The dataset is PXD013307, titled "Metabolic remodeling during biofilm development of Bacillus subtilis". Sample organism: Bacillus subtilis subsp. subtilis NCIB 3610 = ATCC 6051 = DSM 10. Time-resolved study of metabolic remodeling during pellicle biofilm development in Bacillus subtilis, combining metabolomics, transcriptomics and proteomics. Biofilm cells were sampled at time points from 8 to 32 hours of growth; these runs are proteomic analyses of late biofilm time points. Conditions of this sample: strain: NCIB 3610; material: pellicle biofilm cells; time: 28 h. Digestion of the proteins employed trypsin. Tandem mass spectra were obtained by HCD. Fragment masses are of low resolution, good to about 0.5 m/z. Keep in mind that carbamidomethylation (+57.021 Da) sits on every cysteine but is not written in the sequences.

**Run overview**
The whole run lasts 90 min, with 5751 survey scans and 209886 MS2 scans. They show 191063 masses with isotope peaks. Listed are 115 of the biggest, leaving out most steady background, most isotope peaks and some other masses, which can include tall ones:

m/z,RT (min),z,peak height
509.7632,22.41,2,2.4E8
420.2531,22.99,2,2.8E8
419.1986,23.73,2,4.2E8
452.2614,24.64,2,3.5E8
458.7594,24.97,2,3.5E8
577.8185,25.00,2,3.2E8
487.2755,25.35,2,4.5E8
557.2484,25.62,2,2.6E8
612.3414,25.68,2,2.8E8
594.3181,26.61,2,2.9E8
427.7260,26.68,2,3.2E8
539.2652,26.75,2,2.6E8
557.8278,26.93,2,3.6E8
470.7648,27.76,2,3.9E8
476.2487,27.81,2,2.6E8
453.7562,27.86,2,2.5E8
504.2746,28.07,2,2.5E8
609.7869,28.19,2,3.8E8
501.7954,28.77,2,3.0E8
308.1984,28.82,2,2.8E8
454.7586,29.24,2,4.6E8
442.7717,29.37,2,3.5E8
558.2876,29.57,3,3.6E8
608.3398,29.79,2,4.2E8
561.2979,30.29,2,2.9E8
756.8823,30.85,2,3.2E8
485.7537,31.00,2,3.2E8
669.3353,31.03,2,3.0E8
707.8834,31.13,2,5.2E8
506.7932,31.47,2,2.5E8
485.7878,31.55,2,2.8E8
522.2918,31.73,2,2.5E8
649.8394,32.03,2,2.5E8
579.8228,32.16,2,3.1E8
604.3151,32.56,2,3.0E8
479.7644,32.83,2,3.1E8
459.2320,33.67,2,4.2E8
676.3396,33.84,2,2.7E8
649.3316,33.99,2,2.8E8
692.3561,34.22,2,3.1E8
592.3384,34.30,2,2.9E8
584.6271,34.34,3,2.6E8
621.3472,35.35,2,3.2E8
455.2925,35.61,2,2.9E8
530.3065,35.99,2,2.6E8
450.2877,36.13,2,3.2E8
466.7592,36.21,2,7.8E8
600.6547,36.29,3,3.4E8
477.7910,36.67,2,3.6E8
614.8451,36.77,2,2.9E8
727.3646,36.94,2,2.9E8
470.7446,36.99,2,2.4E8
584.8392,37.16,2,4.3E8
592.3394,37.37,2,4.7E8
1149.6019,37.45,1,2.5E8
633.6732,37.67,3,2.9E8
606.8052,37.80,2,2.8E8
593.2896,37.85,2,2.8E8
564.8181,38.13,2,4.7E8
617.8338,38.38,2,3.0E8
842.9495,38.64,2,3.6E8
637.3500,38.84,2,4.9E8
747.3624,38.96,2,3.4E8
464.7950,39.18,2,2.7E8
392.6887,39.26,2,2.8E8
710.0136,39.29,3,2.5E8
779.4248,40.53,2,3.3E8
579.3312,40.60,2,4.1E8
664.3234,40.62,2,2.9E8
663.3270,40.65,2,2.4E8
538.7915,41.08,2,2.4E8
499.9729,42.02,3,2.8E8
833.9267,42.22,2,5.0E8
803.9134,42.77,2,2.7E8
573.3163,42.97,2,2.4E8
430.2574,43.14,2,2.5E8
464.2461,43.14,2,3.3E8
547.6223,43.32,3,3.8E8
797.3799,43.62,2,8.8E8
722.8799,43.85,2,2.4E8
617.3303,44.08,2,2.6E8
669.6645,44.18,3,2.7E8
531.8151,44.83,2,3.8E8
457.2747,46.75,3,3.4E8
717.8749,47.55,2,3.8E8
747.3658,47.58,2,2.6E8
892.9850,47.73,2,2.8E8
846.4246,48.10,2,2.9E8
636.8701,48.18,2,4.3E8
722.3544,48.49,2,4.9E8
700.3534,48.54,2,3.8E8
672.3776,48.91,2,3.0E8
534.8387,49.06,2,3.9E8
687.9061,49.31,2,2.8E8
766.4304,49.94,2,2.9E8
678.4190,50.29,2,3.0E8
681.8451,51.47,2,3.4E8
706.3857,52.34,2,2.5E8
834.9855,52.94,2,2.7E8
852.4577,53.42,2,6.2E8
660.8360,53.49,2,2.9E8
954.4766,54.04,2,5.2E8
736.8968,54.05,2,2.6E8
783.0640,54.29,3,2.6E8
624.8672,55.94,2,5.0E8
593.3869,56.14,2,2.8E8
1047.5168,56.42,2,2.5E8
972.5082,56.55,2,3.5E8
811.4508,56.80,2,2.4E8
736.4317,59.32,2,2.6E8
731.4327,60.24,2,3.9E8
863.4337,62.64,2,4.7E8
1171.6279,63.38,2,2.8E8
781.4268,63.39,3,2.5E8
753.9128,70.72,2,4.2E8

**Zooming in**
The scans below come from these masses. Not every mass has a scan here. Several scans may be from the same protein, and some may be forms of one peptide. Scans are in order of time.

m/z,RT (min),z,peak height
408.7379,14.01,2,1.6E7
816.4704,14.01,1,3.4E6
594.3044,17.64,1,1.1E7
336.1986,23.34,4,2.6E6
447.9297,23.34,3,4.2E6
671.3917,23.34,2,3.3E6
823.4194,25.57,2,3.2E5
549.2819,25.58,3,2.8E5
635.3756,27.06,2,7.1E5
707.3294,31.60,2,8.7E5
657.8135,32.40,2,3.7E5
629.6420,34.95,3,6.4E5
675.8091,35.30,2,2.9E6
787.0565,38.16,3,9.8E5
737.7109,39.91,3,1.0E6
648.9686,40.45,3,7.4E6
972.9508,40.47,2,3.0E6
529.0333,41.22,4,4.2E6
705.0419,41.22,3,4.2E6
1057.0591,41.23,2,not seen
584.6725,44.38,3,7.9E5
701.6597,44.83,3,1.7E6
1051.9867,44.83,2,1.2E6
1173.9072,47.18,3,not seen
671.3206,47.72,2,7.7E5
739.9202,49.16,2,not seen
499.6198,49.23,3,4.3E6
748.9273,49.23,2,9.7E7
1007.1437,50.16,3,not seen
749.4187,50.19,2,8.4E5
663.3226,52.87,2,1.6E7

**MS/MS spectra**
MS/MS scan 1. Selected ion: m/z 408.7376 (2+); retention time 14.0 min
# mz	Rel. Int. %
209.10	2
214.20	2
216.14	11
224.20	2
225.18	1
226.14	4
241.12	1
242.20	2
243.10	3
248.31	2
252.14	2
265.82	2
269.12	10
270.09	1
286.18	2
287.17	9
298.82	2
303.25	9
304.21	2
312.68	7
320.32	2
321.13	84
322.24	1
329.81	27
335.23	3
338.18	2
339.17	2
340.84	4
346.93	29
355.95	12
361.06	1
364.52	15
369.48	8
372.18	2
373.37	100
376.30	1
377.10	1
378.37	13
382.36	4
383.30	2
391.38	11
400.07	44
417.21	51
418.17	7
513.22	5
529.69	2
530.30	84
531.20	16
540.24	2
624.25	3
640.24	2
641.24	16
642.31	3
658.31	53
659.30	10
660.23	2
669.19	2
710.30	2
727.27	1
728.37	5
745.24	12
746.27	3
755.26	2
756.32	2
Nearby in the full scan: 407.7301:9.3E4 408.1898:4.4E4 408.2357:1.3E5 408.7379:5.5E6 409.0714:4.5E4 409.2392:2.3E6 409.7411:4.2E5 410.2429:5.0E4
Proposed peptide: ASQINKR (99%)
Source protein: Large ribosomal subunit protein uL22 (rplV, P42060)
What each peak is: 265.82 y4^2; 269.12 b3-H2O; 287.17 b3; 303.25 y2; 329.81 y5^2; 373.37 y6^2; 417.21 y3; 418.17 y3+i; 513.22 y4-NH3; 530.30 y4; 531.20 y4+i; 624.25 b6-H2O; 641.24 y5-NH3; 658.31 y5; 659.30 y5+i; 728.37 y6-NH3; 745.24 y6; 746.27 y6+i

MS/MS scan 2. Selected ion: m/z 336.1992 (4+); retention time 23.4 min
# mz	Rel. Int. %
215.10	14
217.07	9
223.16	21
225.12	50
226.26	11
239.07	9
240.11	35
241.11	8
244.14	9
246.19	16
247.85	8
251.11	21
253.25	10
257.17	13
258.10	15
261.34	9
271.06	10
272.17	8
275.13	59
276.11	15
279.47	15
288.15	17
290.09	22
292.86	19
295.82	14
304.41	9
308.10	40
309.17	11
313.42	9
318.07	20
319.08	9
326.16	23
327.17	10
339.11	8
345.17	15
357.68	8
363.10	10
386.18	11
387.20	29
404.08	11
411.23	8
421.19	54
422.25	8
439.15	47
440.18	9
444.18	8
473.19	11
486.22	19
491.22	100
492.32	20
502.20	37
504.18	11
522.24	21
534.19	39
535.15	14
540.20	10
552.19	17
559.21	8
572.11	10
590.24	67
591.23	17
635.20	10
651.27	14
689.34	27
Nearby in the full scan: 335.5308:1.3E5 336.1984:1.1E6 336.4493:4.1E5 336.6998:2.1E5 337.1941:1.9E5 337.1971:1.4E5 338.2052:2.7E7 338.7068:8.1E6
Proposed peptide: TSHITIVVSEKK (99%)
Source protein: Large ribosomal subunit protein uL22 (rplV, P42060)
What each peak is: 257.17 y2-H2O; 258.10 y2-NH3; 275.13 y2; 308.10 b3-H2O; 326.16 b3; 345.17 y6^2; 386.18 y3-H2O; 387.20 y3-NH3; 411.23 a4; 421.19 b4-H2O; 422.25 b4-H2O+i; 439.15 b4; 440.18 b4+i; 473.19 y4-H2O; 491.22 y4; 492.32 y4+i; 522.24 b5-H2O; 534.19 b10^2; 540.20 b5; 590.24 y5; 591.23 y5+i; 689.34 y6

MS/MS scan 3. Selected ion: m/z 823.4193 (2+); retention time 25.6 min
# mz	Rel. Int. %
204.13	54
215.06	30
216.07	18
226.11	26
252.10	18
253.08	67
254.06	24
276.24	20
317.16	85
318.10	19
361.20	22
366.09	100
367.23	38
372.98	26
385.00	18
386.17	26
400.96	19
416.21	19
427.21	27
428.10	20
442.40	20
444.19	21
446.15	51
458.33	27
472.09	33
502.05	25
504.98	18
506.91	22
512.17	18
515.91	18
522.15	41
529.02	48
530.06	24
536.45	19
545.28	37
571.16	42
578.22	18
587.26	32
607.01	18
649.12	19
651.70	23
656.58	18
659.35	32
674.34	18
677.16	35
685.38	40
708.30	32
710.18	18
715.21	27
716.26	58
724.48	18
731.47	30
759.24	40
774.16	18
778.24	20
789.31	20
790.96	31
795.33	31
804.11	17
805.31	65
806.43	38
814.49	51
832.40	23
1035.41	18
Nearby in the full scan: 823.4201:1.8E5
Proposed peptide: VDKEDVQTGEVEIGK (98%)
Source protein: Stress response protein YsnF (ysnF, P94560)
What each peak is: 204.13 y2; 215.06 b2; 317.16 y3; 366.09 y7^2; 444.19 a4; 446.15 y4; 458.33 b8^2; 472.09 b4; 545.28 y5; 587.26 b5; 674.34 y6; 716.26 y13^2; 731.47 y7; 814.49 precursor-H2O^2; 832.40 y8

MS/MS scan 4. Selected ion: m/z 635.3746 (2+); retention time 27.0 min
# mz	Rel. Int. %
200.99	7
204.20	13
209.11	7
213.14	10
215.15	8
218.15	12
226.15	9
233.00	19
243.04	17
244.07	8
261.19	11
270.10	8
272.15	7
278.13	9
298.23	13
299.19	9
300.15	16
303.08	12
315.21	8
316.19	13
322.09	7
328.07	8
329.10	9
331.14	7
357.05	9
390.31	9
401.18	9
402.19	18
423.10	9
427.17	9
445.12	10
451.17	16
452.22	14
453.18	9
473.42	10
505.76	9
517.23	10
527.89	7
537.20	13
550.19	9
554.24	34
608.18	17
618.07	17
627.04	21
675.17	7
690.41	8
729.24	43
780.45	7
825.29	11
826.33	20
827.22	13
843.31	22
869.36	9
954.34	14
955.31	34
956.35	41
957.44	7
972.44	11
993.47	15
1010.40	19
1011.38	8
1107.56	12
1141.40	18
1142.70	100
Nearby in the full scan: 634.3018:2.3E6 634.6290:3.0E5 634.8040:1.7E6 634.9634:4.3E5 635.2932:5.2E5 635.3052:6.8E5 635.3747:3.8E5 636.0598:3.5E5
Proposed peptide: KPVVTDEVVVGK (90%)
Source protein: Stress response protein YsnF (ysnF, P94560)
What each peak is: 204.20 y2; 209.11 b2-NH3; 226.15 b2; 303.08 y3; 402.19 y4; 473.42 y9^2; 1141.40 y11

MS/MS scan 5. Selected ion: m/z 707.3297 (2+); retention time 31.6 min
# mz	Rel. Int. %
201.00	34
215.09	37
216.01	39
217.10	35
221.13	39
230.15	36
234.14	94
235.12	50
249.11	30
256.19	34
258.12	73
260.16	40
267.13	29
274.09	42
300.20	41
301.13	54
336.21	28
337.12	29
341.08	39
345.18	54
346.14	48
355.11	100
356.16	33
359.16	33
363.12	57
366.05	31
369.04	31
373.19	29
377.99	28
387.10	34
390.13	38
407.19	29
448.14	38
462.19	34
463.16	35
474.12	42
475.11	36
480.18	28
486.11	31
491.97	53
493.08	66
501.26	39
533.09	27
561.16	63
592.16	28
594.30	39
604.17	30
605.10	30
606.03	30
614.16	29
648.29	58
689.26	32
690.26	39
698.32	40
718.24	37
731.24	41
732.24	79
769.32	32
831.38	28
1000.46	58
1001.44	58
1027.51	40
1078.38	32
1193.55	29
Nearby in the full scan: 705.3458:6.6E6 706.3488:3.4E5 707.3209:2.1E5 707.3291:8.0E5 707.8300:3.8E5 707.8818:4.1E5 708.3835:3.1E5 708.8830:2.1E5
Proposed peptide: GYDSDDISVVTSR (90%)
Source protein: Stress response protein YsnF (ysnF, P94560)
What each peak is: 221.13 b2; 336.21 b3; 363.12 y3; 462.19 y4; 561.16 y5; 648.29 y6; 698.32 precursor-H2O^2; 1078.38 y10; 1193.55 y11

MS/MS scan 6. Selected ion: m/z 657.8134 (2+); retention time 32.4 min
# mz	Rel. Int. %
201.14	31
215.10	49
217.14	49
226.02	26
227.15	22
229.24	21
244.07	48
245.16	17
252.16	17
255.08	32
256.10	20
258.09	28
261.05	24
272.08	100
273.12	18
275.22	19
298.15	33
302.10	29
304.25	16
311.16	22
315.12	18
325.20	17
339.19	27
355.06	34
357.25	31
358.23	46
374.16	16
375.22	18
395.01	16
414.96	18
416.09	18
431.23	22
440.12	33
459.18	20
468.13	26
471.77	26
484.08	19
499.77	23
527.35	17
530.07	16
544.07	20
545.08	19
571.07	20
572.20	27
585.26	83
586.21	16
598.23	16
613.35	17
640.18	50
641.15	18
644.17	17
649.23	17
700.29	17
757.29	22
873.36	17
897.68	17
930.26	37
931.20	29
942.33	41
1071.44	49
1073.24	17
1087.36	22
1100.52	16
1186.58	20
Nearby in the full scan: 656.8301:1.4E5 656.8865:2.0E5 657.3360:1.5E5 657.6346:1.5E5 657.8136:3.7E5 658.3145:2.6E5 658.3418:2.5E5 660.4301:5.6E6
Proposed peptide: VDGLDDDPLNNK (99%)
Source protein: Stress response protein YsnF (ysnF, P94560)
What each peak is: 215.10 b2; 244.07 a3; 261.05 y2; 272.08 b3; 357.25 a4 or y3-H2O; 375.22 y3; 585.26 y5; 586.21 y5+i; 700.29 y6; 930.26 y8; 1100.52 y10

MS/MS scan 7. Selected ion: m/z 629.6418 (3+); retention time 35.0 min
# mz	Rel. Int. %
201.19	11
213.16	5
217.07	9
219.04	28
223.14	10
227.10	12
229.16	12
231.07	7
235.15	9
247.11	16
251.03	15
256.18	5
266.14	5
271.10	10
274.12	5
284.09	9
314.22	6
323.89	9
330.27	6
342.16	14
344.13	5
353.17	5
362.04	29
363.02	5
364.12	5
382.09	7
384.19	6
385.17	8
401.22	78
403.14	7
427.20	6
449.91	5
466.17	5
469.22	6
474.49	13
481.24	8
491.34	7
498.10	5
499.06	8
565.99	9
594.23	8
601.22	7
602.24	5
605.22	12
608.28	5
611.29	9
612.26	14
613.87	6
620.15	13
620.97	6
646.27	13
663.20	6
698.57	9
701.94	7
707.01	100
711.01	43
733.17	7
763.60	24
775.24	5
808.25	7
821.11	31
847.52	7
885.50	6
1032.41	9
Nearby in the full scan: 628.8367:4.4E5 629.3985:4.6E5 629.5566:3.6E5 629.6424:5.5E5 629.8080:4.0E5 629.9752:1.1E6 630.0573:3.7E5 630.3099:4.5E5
Proposed peptide: DMDIPVRHDEIYVER (99%)
Source protein: Stress response protein YsnF (ysnF, P94560)
What each peak is: 219.04 a2; 229.16 b2-H2O; 247.11 b2; 344.13 b3-H2O; 362.04 b3; 363.02 b3+i; 385.17 y3-H2O; 403.14 y3; 605.22 b10^2; 707.01 y11^2; 763.60 y12^2; 821.11 y13^2

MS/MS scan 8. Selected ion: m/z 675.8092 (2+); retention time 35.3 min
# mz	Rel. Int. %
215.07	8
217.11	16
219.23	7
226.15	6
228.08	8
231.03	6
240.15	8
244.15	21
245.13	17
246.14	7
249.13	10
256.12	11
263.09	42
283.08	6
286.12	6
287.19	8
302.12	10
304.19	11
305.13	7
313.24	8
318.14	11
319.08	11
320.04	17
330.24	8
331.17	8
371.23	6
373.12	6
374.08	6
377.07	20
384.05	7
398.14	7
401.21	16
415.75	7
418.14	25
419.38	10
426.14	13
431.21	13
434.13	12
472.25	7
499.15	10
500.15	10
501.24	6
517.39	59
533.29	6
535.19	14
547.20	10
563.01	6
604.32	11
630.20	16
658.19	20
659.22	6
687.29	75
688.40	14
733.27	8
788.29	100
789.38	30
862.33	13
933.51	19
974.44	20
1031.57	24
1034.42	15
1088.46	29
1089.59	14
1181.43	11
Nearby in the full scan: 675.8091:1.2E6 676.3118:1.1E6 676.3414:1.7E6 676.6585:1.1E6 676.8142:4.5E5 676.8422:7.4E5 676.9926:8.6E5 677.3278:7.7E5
Proposed peptide: M[+15.9949]DGGWTGIVNER (99%)
Source protein: Uncharacterized protein YndB (yndB, O31806)
What each peak is: 263.09 b2; 286.12 y2-H2O; 302.12 b3-H2O; 304.19 y2; 320.04 b3; 377.07 b4; 401.21 y3-NH3; 418.14 y3; 499.15 y4-H2O; 500.15 y4-NH3; 517.39 y4; 535.19 a5; 563.01 b5; 630.20 y5; 687.29 y6; 688.40 y6+i; 788.29 y7; 789.38 y7+i; 933.51 b9; 974.44 y8; 1031.57 y9; 1088.46 y10; 1089.59 y10+i

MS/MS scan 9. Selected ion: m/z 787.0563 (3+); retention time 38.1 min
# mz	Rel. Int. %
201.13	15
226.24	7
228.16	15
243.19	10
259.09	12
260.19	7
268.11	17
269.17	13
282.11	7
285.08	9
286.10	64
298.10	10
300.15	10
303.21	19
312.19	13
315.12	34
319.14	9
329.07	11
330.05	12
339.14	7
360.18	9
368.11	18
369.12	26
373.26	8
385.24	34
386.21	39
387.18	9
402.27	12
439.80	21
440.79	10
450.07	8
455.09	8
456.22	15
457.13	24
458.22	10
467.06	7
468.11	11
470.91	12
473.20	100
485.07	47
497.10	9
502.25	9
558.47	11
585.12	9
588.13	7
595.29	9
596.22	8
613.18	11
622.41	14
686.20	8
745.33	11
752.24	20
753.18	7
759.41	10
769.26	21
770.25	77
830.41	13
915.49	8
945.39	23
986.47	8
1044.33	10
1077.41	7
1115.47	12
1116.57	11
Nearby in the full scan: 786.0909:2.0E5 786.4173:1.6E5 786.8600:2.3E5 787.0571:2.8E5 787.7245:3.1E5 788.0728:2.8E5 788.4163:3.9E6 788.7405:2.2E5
Proposed peptide: KKEAEEEAAEEAVDAQEELLK (99%)
Source protein: Large-conductance mechanosensitive channel (mscL, P94585)
What each peak is: 368.11 b3-H2O; 369.12 b3-NH3; 373.26 y3; 386.21 b3; 387.18 b3+i; 457.13 b4; 473.20 y8^2; 502.25 y4; 558.47 y10^2 or b10^2; 759.41 y6; 830.41 y7; 915.49 b8; 945.39 y8; 986.47 b9; 1115.47 b10 or y10

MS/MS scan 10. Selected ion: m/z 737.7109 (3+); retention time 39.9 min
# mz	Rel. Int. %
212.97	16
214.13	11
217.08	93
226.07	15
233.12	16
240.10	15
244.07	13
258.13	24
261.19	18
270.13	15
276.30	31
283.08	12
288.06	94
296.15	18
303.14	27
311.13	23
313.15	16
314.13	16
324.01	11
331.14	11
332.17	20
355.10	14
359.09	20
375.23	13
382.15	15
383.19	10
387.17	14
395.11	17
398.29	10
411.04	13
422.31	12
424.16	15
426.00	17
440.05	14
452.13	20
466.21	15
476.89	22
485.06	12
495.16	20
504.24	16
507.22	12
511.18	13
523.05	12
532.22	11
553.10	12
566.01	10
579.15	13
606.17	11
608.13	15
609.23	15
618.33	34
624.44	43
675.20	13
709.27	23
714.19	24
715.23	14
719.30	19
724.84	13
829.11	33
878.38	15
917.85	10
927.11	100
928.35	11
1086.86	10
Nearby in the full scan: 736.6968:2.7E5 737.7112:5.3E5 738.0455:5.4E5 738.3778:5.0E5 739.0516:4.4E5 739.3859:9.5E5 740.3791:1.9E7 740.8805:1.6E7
Proposed peptide: TDAAPVNDSEEIRVPIVEEK (99%)
Source protein: Stress response protein YsnF (ysnF, P94560)
What each peak is: 217.08 b2; 258.13 y2-H2O; 276.30 y2; 288.06 b3; 331.14 a4; 359.09 b4; 387.17 y3-H2O; 504.24 y4; 618.33 y16^3; 829.11 y14^2; 878.38 y15^2; 927.11 y16^2

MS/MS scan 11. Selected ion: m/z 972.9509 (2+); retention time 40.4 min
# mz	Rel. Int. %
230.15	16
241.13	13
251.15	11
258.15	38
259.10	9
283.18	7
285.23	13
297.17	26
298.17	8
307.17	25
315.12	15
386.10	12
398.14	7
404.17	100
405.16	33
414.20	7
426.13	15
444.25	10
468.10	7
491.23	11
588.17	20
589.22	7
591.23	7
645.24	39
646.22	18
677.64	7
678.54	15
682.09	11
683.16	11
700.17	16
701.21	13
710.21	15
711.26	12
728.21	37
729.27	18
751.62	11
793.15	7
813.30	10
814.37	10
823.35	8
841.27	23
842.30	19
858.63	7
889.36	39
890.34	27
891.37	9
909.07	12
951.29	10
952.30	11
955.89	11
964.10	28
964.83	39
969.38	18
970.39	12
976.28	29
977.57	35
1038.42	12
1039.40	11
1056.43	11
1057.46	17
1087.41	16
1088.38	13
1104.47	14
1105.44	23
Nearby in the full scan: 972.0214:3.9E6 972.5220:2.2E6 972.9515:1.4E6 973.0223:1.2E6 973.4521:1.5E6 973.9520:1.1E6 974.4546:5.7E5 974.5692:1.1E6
Proposed peptide: EGQEFHLQSPFGPSPCK (99%)
Source protein: Uncharacterized protein YndB (yndB, O31806)
What each peak is: 307.17 y2; 315.12 b3; 386.10 y3-H2O; 404.17 y3; 405.16 y3+i; 426.13 b4-H2O; 444.25 b4; 491.23 y4; 588.17 y5; 589.22 y5+i; 591.23 b5; 645.24 y6; 646.22 y6+i; 677.64 y12^2; 700.17 a6; 710.21 b6-H2O; 728.21 b6; 729.27 b6+i; 813.30 a7; 823.35 b7-H2O; 841.27 b7; 889.36 y8; 890.34 y8+i; 951.29 b8-H2O; 952.30 b8-NH3; 964.10 precursor-H2O^2; 964.83 precursor-NH3^2; 969.38 b8; 970.39 b8+i; 976.28 y9; 1038.42 b9-H2O; 1056.43 b9; 1087.41 y10-NH3; 1088.38 y10-NH3+i; 1104.47 y10

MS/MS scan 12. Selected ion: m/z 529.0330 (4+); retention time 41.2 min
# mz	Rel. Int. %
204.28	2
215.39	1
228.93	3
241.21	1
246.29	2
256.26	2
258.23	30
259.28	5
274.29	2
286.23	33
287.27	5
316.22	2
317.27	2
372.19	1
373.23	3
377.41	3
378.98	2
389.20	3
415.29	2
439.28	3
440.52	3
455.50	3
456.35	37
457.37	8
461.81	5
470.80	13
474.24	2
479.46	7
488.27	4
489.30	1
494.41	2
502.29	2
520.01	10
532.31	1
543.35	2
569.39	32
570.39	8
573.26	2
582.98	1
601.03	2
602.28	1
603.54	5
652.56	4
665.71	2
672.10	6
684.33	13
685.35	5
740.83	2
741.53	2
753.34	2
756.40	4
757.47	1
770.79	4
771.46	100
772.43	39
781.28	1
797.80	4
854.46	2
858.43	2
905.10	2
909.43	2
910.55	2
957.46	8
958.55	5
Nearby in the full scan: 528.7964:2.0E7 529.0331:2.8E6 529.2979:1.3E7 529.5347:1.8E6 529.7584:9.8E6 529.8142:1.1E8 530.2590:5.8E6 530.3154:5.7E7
Proposed peptide: TGFTLIHSGWKEPNEVIGK (99%)
Source protein: Uncharacterized protein YndB (yndB, O31806)
What each peak is: 389.20 b4-H2O; 520.01 b5; 740.83 y13^2; 756.40 y7; 757.47 y7+i

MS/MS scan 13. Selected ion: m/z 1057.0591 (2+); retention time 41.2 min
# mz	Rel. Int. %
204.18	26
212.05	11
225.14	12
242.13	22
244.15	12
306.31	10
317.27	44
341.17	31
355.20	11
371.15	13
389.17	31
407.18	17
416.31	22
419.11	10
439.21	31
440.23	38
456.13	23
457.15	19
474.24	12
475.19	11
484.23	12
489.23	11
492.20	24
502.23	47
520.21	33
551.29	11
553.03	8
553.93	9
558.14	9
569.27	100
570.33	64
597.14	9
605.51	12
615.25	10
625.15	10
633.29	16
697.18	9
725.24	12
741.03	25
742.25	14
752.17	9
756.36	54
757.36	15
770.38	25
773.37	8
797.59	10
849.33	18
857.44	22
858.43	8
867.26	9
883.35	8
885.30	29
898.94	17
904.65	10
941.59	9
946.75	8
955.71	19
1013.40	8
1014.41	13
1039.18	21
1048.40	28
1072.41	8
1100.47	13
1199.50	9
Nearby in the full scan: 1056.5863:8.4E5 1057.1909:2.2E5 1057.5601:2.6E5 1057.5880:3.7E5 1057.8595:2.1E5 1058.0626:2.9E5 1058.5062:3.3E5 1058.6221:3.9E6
Same neutral mass as scan 12, at another charge and at about the same time. Shared peaks include scan 12's b5, y7 and y13^2.
Proposed peptide: TGFTLIHSGWKEPNEVIGK (99%)
Source protein: Uncharacterized protein YndB (yndB, O31806)
What each peak is: 204.18 y2; 317.27 y3; 389.17 b4-H2O; 407.18 b4; 416.31 y4; 492.20 a5; 502.23 b5-H2O; 520.21 b5; 615.25 b6-H2O; 633.29 b6; 741.03 y13^2; 756.36 y7; 757.36 y7+i; 770.38 b7; 797.59 y14^2; 857.44 b8; 858.43 b8+i; 885.30 y8; 904.65 y16^2; 1013.40 y9; 1100.47 b10; 1199.50 y10

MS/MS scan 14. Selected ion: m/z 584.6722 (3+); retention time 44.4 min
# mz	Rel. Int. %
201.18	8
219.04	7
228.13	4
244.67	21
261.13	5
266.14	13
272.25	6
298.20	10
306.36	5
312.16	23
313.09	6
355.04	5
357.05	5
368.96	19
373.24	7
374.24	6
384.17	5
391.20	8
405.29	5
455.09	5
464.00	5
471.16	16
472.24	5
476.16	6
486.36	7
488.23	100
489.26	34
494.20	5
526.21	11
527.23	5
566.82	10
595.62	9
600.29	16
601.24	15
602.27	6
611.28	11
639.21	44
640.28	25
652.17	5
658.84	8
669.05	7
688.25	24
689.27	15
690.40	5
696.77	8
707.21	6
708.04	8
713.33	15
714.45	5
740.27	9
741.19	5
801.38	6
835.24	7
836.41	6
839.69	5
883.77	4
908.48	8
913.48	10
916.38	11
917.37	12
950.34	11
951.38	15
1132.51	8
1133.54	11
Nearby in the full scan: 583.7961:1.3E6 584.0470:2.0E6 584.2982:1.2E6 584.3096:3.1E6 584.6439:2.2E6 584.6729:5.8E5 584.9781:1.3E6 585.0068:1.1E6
Proposed peptide: GK[+70.0419]QVGEAVSILNLTPR (35%)
Source protein: Large ribosomal subunit protein uL22 (rplV, P42060), if the peptide is right
What each peak is: 228.13 a2; 272.25 y2; 373.24 y3; 384.17 b3; 464.00 b9^2; 486.36 y4; 600.29 y5; 713.33 y6; 714.45 y6+i; 740.27 b7; 741.19 b7+i; 908.48 b9-H2O; 913.48 y8

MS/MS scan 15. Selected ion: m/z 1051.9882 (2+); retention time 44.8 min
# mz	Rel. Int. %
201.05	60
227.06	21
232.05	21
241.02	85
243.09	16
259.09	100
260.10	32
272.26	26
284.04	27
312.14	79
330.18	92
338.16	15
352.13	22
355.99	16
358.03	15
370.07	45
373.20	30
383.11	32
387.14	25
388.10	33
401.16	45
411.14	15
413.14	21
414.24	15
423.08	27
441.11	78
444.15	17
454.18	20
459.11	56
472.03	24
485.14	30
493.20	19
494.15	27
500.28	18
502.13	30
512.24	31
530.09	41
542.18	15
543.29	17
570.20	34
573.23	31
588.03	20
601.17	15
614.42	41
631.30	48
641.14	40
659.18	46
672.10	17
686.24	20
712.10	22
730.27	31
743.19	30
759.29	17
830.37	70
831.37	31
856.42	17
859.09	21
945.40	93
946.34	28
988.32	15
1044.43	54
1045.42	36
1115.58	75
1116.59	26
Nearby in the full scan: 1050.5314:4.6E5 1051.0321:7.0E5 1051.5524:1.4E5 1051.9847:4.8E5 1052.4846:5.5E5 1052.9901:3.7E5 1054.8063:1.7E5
Compared with scan 9, the neutral mass is about 256.19 Da lighter. Recurring here: that scan's y3, y4, y6, y7 and y8. Moved by the same mass: that scan's b4 to 201.05 (b2 here), b8 to 659.18 (b6 here), b9 to 730.27 (b7 here).
Proposed peptide: EAEEEAAEEAVDAQEELLK (99%)
Source protein: Large-conductance mechanosensitive channel (mscL, P94585)
What each peak is: 201.05 b2; 243.09 y2-NH3; 312.14 b3-H2O; 330.18 b3; 373.20 y3; 441.11 b4-H2O; 459.11 b4; 485.14 y4-NH3; 502.13 y4; 570.20 b5-H2O; 588.03 b5; 631.30 y5; 641.14 b6-H2O; 659.18 b6; 730.27 b7; 759.29 y6; 830.37 y7; 831.37 y7+i; 945.40 y8; 946.34 y8+i; 988.32 b9; 1044.43 y9; 1045.42 y9+i; 1115.58 y10; 1116.59 y10+i

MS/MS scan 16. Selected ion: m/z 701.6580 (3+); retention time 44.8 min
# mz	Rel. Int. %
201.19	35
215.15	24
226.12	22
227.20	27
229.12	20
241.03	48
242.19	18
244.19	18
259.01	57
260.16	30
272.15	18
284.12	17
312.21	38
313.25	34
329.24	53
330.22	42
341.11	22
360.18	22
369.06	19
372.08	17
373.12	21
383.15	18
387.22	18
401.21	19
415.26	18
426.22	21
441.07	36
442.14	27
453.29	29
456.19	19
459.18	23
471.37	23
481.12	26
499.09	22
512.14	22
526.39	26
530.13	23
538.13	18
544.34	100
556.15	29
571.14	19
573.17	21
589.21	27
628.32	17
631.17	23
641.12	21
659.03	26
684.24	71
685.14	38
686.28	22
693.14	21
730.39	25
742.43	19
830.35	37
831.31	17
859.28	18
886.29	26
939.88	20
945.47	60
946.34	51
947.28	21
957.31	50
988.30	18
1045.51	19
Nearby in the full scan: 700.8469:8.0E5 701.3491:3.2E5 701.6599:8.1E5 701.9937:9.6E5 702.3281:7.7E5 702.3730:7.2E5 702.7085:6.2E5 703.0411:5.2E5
Same neutral mass as scan 15, at another charge and at about the same time. Shared peaks include that scan's b2, b4, b6, b7, b9, y3, y7 and y8.
Proposed peptide: EAEEEAAEEAVDAQEELLK (99%)
Source protein: Large-conductance mechanosensitive channel (mscL, P94585)
What each peak is: 201.19 b2; 373.12 y3; 441.07 b4-H2O; 459.18 b4; 530.13 b10^2; 631.17 y5 or a6; 641.12 b6-H2O; 659.03 b6; 730.39 b7; 830.35 y7; 831.31 y7+i; 859.28 b8; 945.47 y8; 988.30 b9

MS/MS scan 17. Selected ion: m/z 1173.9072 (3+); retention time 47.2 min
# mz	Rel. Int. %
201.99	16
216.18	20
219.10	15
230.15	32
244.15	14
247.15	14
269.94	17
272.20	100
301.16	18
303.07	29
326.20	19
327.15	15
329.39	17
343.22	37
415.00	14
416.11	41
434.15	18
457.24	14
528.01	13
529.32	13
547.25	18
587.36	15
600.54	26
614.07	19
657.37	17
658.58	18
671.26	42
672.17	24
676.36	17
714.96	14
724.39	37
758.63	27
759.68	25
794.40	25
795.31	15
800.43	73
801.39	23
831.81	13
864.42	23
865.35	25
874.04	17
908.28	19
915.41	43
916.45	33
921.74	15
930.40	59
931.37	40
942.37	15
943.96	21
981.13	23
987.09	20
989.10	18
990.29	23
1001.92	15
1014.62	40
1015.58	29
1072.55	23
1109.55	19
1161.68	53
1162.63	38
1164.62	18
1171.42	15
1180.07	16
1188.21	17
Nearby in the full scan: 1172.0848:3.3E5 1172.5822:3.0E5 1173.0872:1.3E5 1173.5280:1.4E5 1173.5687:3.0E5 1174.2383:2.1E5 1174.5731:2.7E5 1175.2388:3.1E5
Proposed peptide: SAIANAEHNYEM[+15.9949]DANNLVVSQAFVDEGPTLKR (90%)
Source protein: a variant or close relative of Large ribosomal subunit protein uL22 (rplV, P42060)
What each peak is: 244.15 a3; 272.20 b3; 303.07 y2; 343.22 b4; 416.11 y3; 457.24 b5; 657.37 b7; 671.26 y6; 724.39 y13^2; 794.40 b8; 795.31 b8+i; 800.43 y7; 801.39 y7+i; 908.28 b9; 915.41 y8; 1014.62 y9; 1015.58 y9+i; 1161.68 y10; 1162.63 y10+i; 1180.07 b22^2

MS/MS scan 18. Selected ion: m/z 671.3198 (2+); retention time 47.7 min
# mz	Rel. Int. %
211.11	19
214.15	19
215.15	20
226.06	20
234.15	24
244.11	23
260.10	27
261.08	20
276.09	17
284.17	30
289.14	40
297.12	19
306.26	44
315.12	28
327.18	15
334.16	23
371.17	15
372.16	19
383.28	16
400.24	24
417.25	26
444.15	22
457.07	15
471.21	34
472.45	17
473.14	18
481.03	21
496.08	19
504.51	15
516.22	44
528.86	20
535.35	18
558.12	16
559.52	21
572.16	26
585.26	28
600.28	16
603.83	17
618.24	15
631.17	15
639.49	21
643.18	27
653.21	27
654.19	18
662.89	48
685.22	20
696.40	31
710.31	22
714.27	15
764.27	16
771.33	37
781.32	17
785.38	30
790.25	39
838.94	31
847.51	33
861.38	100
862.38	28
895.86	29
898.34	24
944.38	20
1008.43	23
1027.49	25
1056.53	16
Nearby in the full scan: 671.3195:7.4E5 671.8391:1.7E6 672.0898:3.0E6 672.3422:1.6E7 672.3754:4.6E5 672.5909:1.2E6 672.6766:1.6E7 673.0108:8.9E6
Proposed peptide: WFM[+15.9949]PNDFQLK (99%)
Source protein: Uncharacterized protein YndB (yndB, O31806)
What each peak is: 260.10 y2; 306.26 a2; 334.16 b2; 481.03 b3; 535.35 y4; 764.27 y6; 790.25 b6-NH3; 861.38 y7; 862.38 y7+i; 1008.43 y8

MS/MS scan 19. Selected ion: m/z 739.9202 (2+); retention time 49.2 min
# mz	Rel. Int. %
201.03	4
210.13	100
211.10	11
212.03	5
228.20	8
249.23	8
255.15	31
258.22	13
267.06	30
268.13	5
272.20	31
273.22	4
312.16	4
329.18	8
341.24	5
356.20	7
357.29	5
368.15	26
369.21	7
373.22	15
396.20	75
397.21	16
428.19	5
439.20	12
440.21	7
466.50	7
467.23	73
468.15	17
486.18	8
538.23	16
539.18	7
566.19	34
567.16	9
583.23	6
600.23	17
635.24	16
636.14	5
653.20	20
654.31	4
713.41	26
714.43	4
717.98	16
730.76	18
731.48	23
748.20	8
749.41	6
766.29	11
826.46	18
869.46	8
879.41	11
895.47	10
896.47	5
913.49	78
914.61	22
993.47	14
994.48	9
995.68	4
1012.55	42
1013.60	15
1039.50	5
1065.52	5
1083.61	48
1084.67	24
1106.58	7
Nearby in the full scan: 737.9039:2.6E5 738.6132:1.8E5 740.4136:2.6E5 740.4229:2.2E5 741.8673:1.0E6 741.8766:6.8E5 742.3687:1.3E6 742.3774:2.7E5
Proposed peptide: QVGE[-18.0106]AVSILNLTPR (85%)
Source protein: Large ribosomal subunit protein uL22 (rplV, P42060)
What each peak is: 210.13 b2-H2O; 228.20 b2; 267.06 b3-H2O; 272.20 y2; 356.20 y3-NH3; 368.15 a4; 373.22 y3; 396.20 b4; 397.21 b4+i; 439.20 a5; 467.23 b5; 468.15 b5+i; 486.18 y4; 538.23 a6; 566.19 b6; 567.16 b6+i; 583.23 y5-NH3; 600.23 y5; 635.24 b7-H2O; 636.14 b7-H2O+i; 653.20 b7; 654.31 b7+i; 713.41 y6; 714.43 y6+i; 730.76 precursor-H2O^2; 766.29 b8; 826.46 y7; 879.41 b9; 895.47 y8-H2O; 913.49 y8; 914.61 y8+i; 993.47 b10; 994.48 b10+i; 1012.55 y9; 1013.60 y9+i; 1065.52 y10-H2O; 1083.61 y10; 1084.67 y10+i; 1106.58 b11

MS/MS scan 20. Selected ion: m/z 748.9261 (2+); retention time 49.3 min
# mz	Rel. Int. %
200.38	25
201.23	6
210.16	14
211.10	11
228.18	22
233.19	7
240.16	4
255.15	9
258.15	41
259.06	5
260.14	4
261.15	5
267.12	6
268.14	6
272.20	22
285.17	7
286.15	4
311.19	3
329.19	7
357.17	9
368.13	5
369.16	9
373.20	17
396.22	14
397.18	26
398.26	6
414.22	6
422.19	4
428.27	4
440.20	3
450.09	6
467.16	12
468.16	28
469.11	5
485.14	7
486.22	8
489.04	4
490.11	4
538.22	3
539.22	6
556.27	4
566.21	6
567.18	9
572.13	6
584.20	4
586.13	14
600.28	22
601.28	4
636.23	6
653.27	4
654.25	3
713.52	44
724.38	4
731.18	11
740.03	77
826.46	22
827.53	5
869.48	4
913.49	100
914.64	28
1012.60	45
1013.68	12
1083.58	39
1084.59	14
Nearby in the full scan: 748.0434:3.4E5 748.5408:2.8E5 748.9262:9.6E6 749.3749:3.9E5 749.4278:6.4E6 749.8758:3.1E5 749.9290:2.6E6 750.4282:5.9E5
Against scan 19, the neutral mass is about 18.01 Da heavier. The peaks in common include scan 19's y3, y4, y5, y6, y7, y8, y9 and y10. Shifted by that mass: that scan's b4 to 414.22, b5 to 485.14, b6 to 584.20.
Proposed peptide: QVGEAVSILNLTPR (99%)
Source protein: Large ribosomal subunit protein uL22 (rplV, P42060)
What each peak is: 210.16 b2-H2O; 228.18 b2; 255.15 y2-NH3; 267.12 b3-H2O; 268.14 b3-NH3; 272.20 y2; 285.17 b3; 373.20 y3; 396.22 b4-H2O; 397.18 b4-NH3; 398.26 b4-NH3+i; 414.22 b4; 467.16 b5-H2O; 468.16 b5-NH3; 469.11 b5-NH3+i; 485.14 b5; 486.22 y4; 556.27 a6; 566.21 b6-H2O; 567.18 b6-NH3; 584.20 b6; 600.28 y5; 601.28 y5+i; 653.27 b7-H2O; 713.52 y6; 740.03 precursor-H2O^2; 826.46 y7; 827.53 y7+i; 869.48 a9; 913.49 y8; 914.64 y8+i; 1012.60 y9; 1013.68 y9+i; 1083.58 y10; 1084.59 y10+i

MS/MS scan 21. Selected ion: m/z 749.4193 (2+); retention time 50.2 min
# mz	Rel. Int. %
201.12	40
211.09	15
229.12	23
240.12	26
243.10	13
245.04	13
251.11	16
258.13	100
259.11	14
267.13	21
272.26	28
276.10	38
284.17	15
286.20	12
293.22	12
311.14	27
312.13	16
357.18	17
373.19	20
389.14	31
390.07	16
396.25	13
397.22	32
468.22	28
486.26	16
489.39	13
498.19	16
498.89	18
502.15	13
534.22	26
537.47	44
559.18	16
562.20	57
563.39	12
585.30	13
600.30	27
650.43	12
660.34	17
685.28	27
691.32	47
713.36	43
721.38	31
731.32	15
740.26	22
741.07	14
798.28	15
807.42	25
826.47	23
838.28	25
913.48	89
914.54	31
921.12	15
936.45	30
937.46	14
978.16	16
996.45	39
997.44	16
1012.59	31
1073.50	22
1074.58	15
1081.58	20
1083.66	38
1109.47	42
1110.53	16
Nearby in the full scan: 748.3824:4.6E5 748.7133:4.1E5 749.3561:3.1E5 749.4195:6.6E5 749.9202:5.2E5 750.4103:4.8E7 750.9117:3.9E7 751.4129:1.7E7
Against scan 20, the neutral mass is about 0.99 Da heavier. Shared peaks include that scan's y2, y3, y5, y6, y7, y8, y9 and y10.
Proposed peptide: Q[+0.9840]VGEAVSILNLTPR (99%)
Source protein: Large ribosomal subunit protein uL22 (rplV, P42060)
What each peak is: 201.12 a2; 211.09 b2-H2O; 229.12 b2; 258.13 a3; 272.26 y2; 286.20 b3; 373.19 y3; 397.22 b4-H2O; 468.22 b5-H2O or y4-H2O; 486.26 y4 or b5; 585.30 b6; 600.30 y5; 713.36 y6; 740.26 precursor-H2O^2; 826.47 y7; 913.48 y8; 914.54 y8+i; 1012.59 y9; 1083.66 y10

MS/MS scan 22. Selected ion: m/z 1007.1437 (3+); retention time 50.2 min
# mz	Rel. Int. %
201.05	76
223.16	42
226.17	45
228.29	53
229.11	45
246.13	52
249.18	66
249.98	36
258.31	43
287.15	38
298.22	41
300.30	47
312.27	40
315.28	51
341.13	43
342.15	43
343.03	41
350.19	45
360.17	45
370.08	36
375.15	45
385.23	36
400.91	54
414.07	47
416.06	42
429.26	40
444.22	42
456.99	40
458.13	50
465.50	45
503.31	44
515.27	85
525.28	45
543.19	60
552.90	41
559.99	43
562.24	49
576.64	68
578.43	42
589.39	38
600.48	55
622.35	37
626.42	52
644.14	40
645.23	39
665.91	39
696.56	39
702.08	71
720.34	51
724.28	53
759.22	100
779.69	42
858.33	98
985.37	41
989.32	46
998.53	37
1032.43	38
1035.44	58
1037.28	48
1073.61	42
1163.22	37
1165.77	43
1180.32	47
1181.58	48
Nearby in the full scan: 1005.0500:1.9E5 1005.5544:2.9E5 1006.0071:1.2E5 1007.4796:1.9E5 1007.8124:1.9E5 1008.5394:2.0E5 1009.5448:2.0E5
Proposed peptide: NAEHNYEMDANNLVISQAFVDEGPTLK (75%)
Source protein: Large ribosomal subunit protein uL22 (rplV, P42060), if the peptide is right
What each peak is: 287.15 a3; 458.13 y4; 515.27 y5; 552.90 b9^2; 644.14 y6; 759.22 y7 or b13^2; 858.33 y8 or b7; 989.32 b8

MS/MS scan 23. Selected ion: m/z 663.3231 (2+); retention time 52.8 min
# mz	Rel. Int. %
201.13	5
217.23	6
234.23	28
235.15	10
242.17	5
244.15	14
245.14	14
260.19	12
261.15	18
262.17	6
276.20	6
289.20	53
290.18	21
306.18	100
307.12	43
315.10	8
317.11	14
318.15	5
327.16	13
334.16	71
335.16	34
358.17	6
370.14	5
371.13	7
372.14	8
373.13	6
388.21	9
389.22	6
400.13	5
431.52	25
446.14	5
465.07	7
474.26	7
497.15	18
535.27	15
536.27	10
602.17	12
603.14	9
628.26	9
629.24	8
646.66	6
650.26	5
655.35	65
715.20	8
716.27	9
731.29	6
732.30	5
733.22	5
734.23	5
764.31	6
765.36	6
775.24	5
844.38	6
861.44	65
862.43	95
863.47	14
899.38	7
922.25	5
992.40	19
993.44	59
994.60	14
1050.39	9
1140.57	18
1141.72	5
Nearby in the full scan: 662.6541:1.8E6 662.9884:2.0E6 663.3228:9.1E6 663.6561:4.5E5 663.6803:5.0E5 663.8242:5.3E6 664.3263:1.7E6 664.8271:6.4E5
Relative to scan 18, the neutral mass is about 15.99 Da lighter. The peaks in common include scan 18's b2, y2, y4, y6 and y7. Shifted by that mass: that scan's b3 to 465.07, y8 to 992.40.
Proposed peptide: WFMPNDFQLK (99%)
Source protein: Uncharacterized protein YndB (yndB, O31806)
What each peak is: 242.17 y2-H2O; 260.19 y2; 306.18 a2; 334.16 b2; 370.14 y3-H2O; 371.13 y3-NH3; 388.21 y3; 431.52 y7^2; 465.07 b3; 535.27 y4; 650.26 y5; 764.31 y6; 844.38 y7-NH3; 861.44 y7; 992.40 y8

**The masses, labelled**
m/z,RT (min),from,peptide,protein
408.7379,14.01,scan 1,ASQINKR,rplV
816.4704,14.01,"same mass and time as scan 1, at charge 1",ASQINKR,rplV
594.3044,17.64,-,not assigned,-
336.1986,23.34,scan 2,TSHITIVVSEKK,rplV
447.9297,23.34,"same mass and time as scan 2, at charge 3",TSHITIVVSEKK,rplV
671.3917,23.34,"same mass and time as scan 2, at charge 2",TSHITIVVSEKK,rplV
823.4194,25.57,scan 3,VDKEDVQTGEVEIGK,ysnF
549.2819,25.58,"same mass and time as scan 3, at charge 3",VDKEDVQTGEVEIGK,ysnF
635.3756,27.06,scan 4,KPVVTDEVVVGK,ysnF
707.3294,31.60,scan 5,GYDSDDISVVTSR,ysnF
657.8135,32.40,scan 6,VDGLDDDPLNNK,ysnF
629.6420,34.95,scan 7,DMDIPVRHDEIYVER,ysnF
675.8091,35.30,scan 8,M[+15.9949]DGGWTGIVNER,yndB
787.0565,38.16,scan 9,KKEAEEEAAEEAVDAQEELLK,mscL
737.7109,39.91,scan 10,TDAAPVNDSEEIRVPIVEEK,ysnF
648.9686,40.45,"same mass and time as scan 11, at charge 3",EGQEFHLQSPFGPSPCK,yndB
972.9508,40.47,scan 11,EGQEFHLQSPFGPSPCK,yndB
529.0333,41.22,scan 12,TGFTLIHSGWKEPNEVIGK,yndB
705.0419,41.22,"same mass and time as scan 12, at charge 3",TGFTLIHSGWKEPNEVIGK,yndB
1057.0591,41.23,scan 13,TGFTLIHSGWKEPNEVIGK,yndB
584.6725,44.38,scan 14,GK[+70.0419]QVGEAVSILNLTPR (only a guess),"rplV, if the peptide is right"
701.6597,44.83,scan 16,EAEEEAAEEAVDAQEELLK,mscL
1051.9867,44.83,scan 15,EAEEEAAEEAVDAQEELLK,mscL
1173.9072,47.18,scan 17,SAIANAEHNYEM[+15.9949]DANNLVVSQAFVDEGPTLKR,a variant or close relative of rplV
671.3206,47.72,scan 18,WFM[+15.9949]PNDFQLK,yndB
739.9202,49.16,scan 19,QVGE[-18.0106]AVSILNLTPR,rplV
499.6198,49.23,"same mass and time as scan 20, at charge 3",QVGEAVSILNLTPR,rplV
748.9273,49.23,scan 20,QVGEAVSILNLTPR,rplV
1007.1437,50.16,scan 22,NAEHNYEMDANNLVISQAFVDEGPTLK (uncertain),"rplV, if the peptide is right"
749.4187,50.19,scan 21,Q[+0.9840]VGEAVSILNLTPR,rplV
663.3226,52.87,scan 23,WFMPNDFQLK,yndB

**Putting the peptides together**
- Scans 1, 2, 17, 19, 20 and 21: 4 peptides of Large ribosomal subunit protein uL22 (rplV, P42060) or of its close relatives. Scans 14 and 22 may belong here too.
- Scans 3, 4, 5, 6, 7 and 10: 6 peptides of Stress response protein YsnF (ysnF, P94560). These scans cover residues 25-37, 156-170, 178-192, 200-219, 225-236 and 262-273 of its 273 residues.
- Scans 8, 11, 12, 13, 18 and 23: 4 peptides of Uncharacterized protein YndB (yndB, O31806). These scans cover residues 38-64, 96-114 and 126-137 of its 144 residues.
- Scans 9, 15 and 16: 2 peptides of Large-conductance mechanosensitive channel (mscL, P94585). These scans cover residues 96-116 of its 130 residues.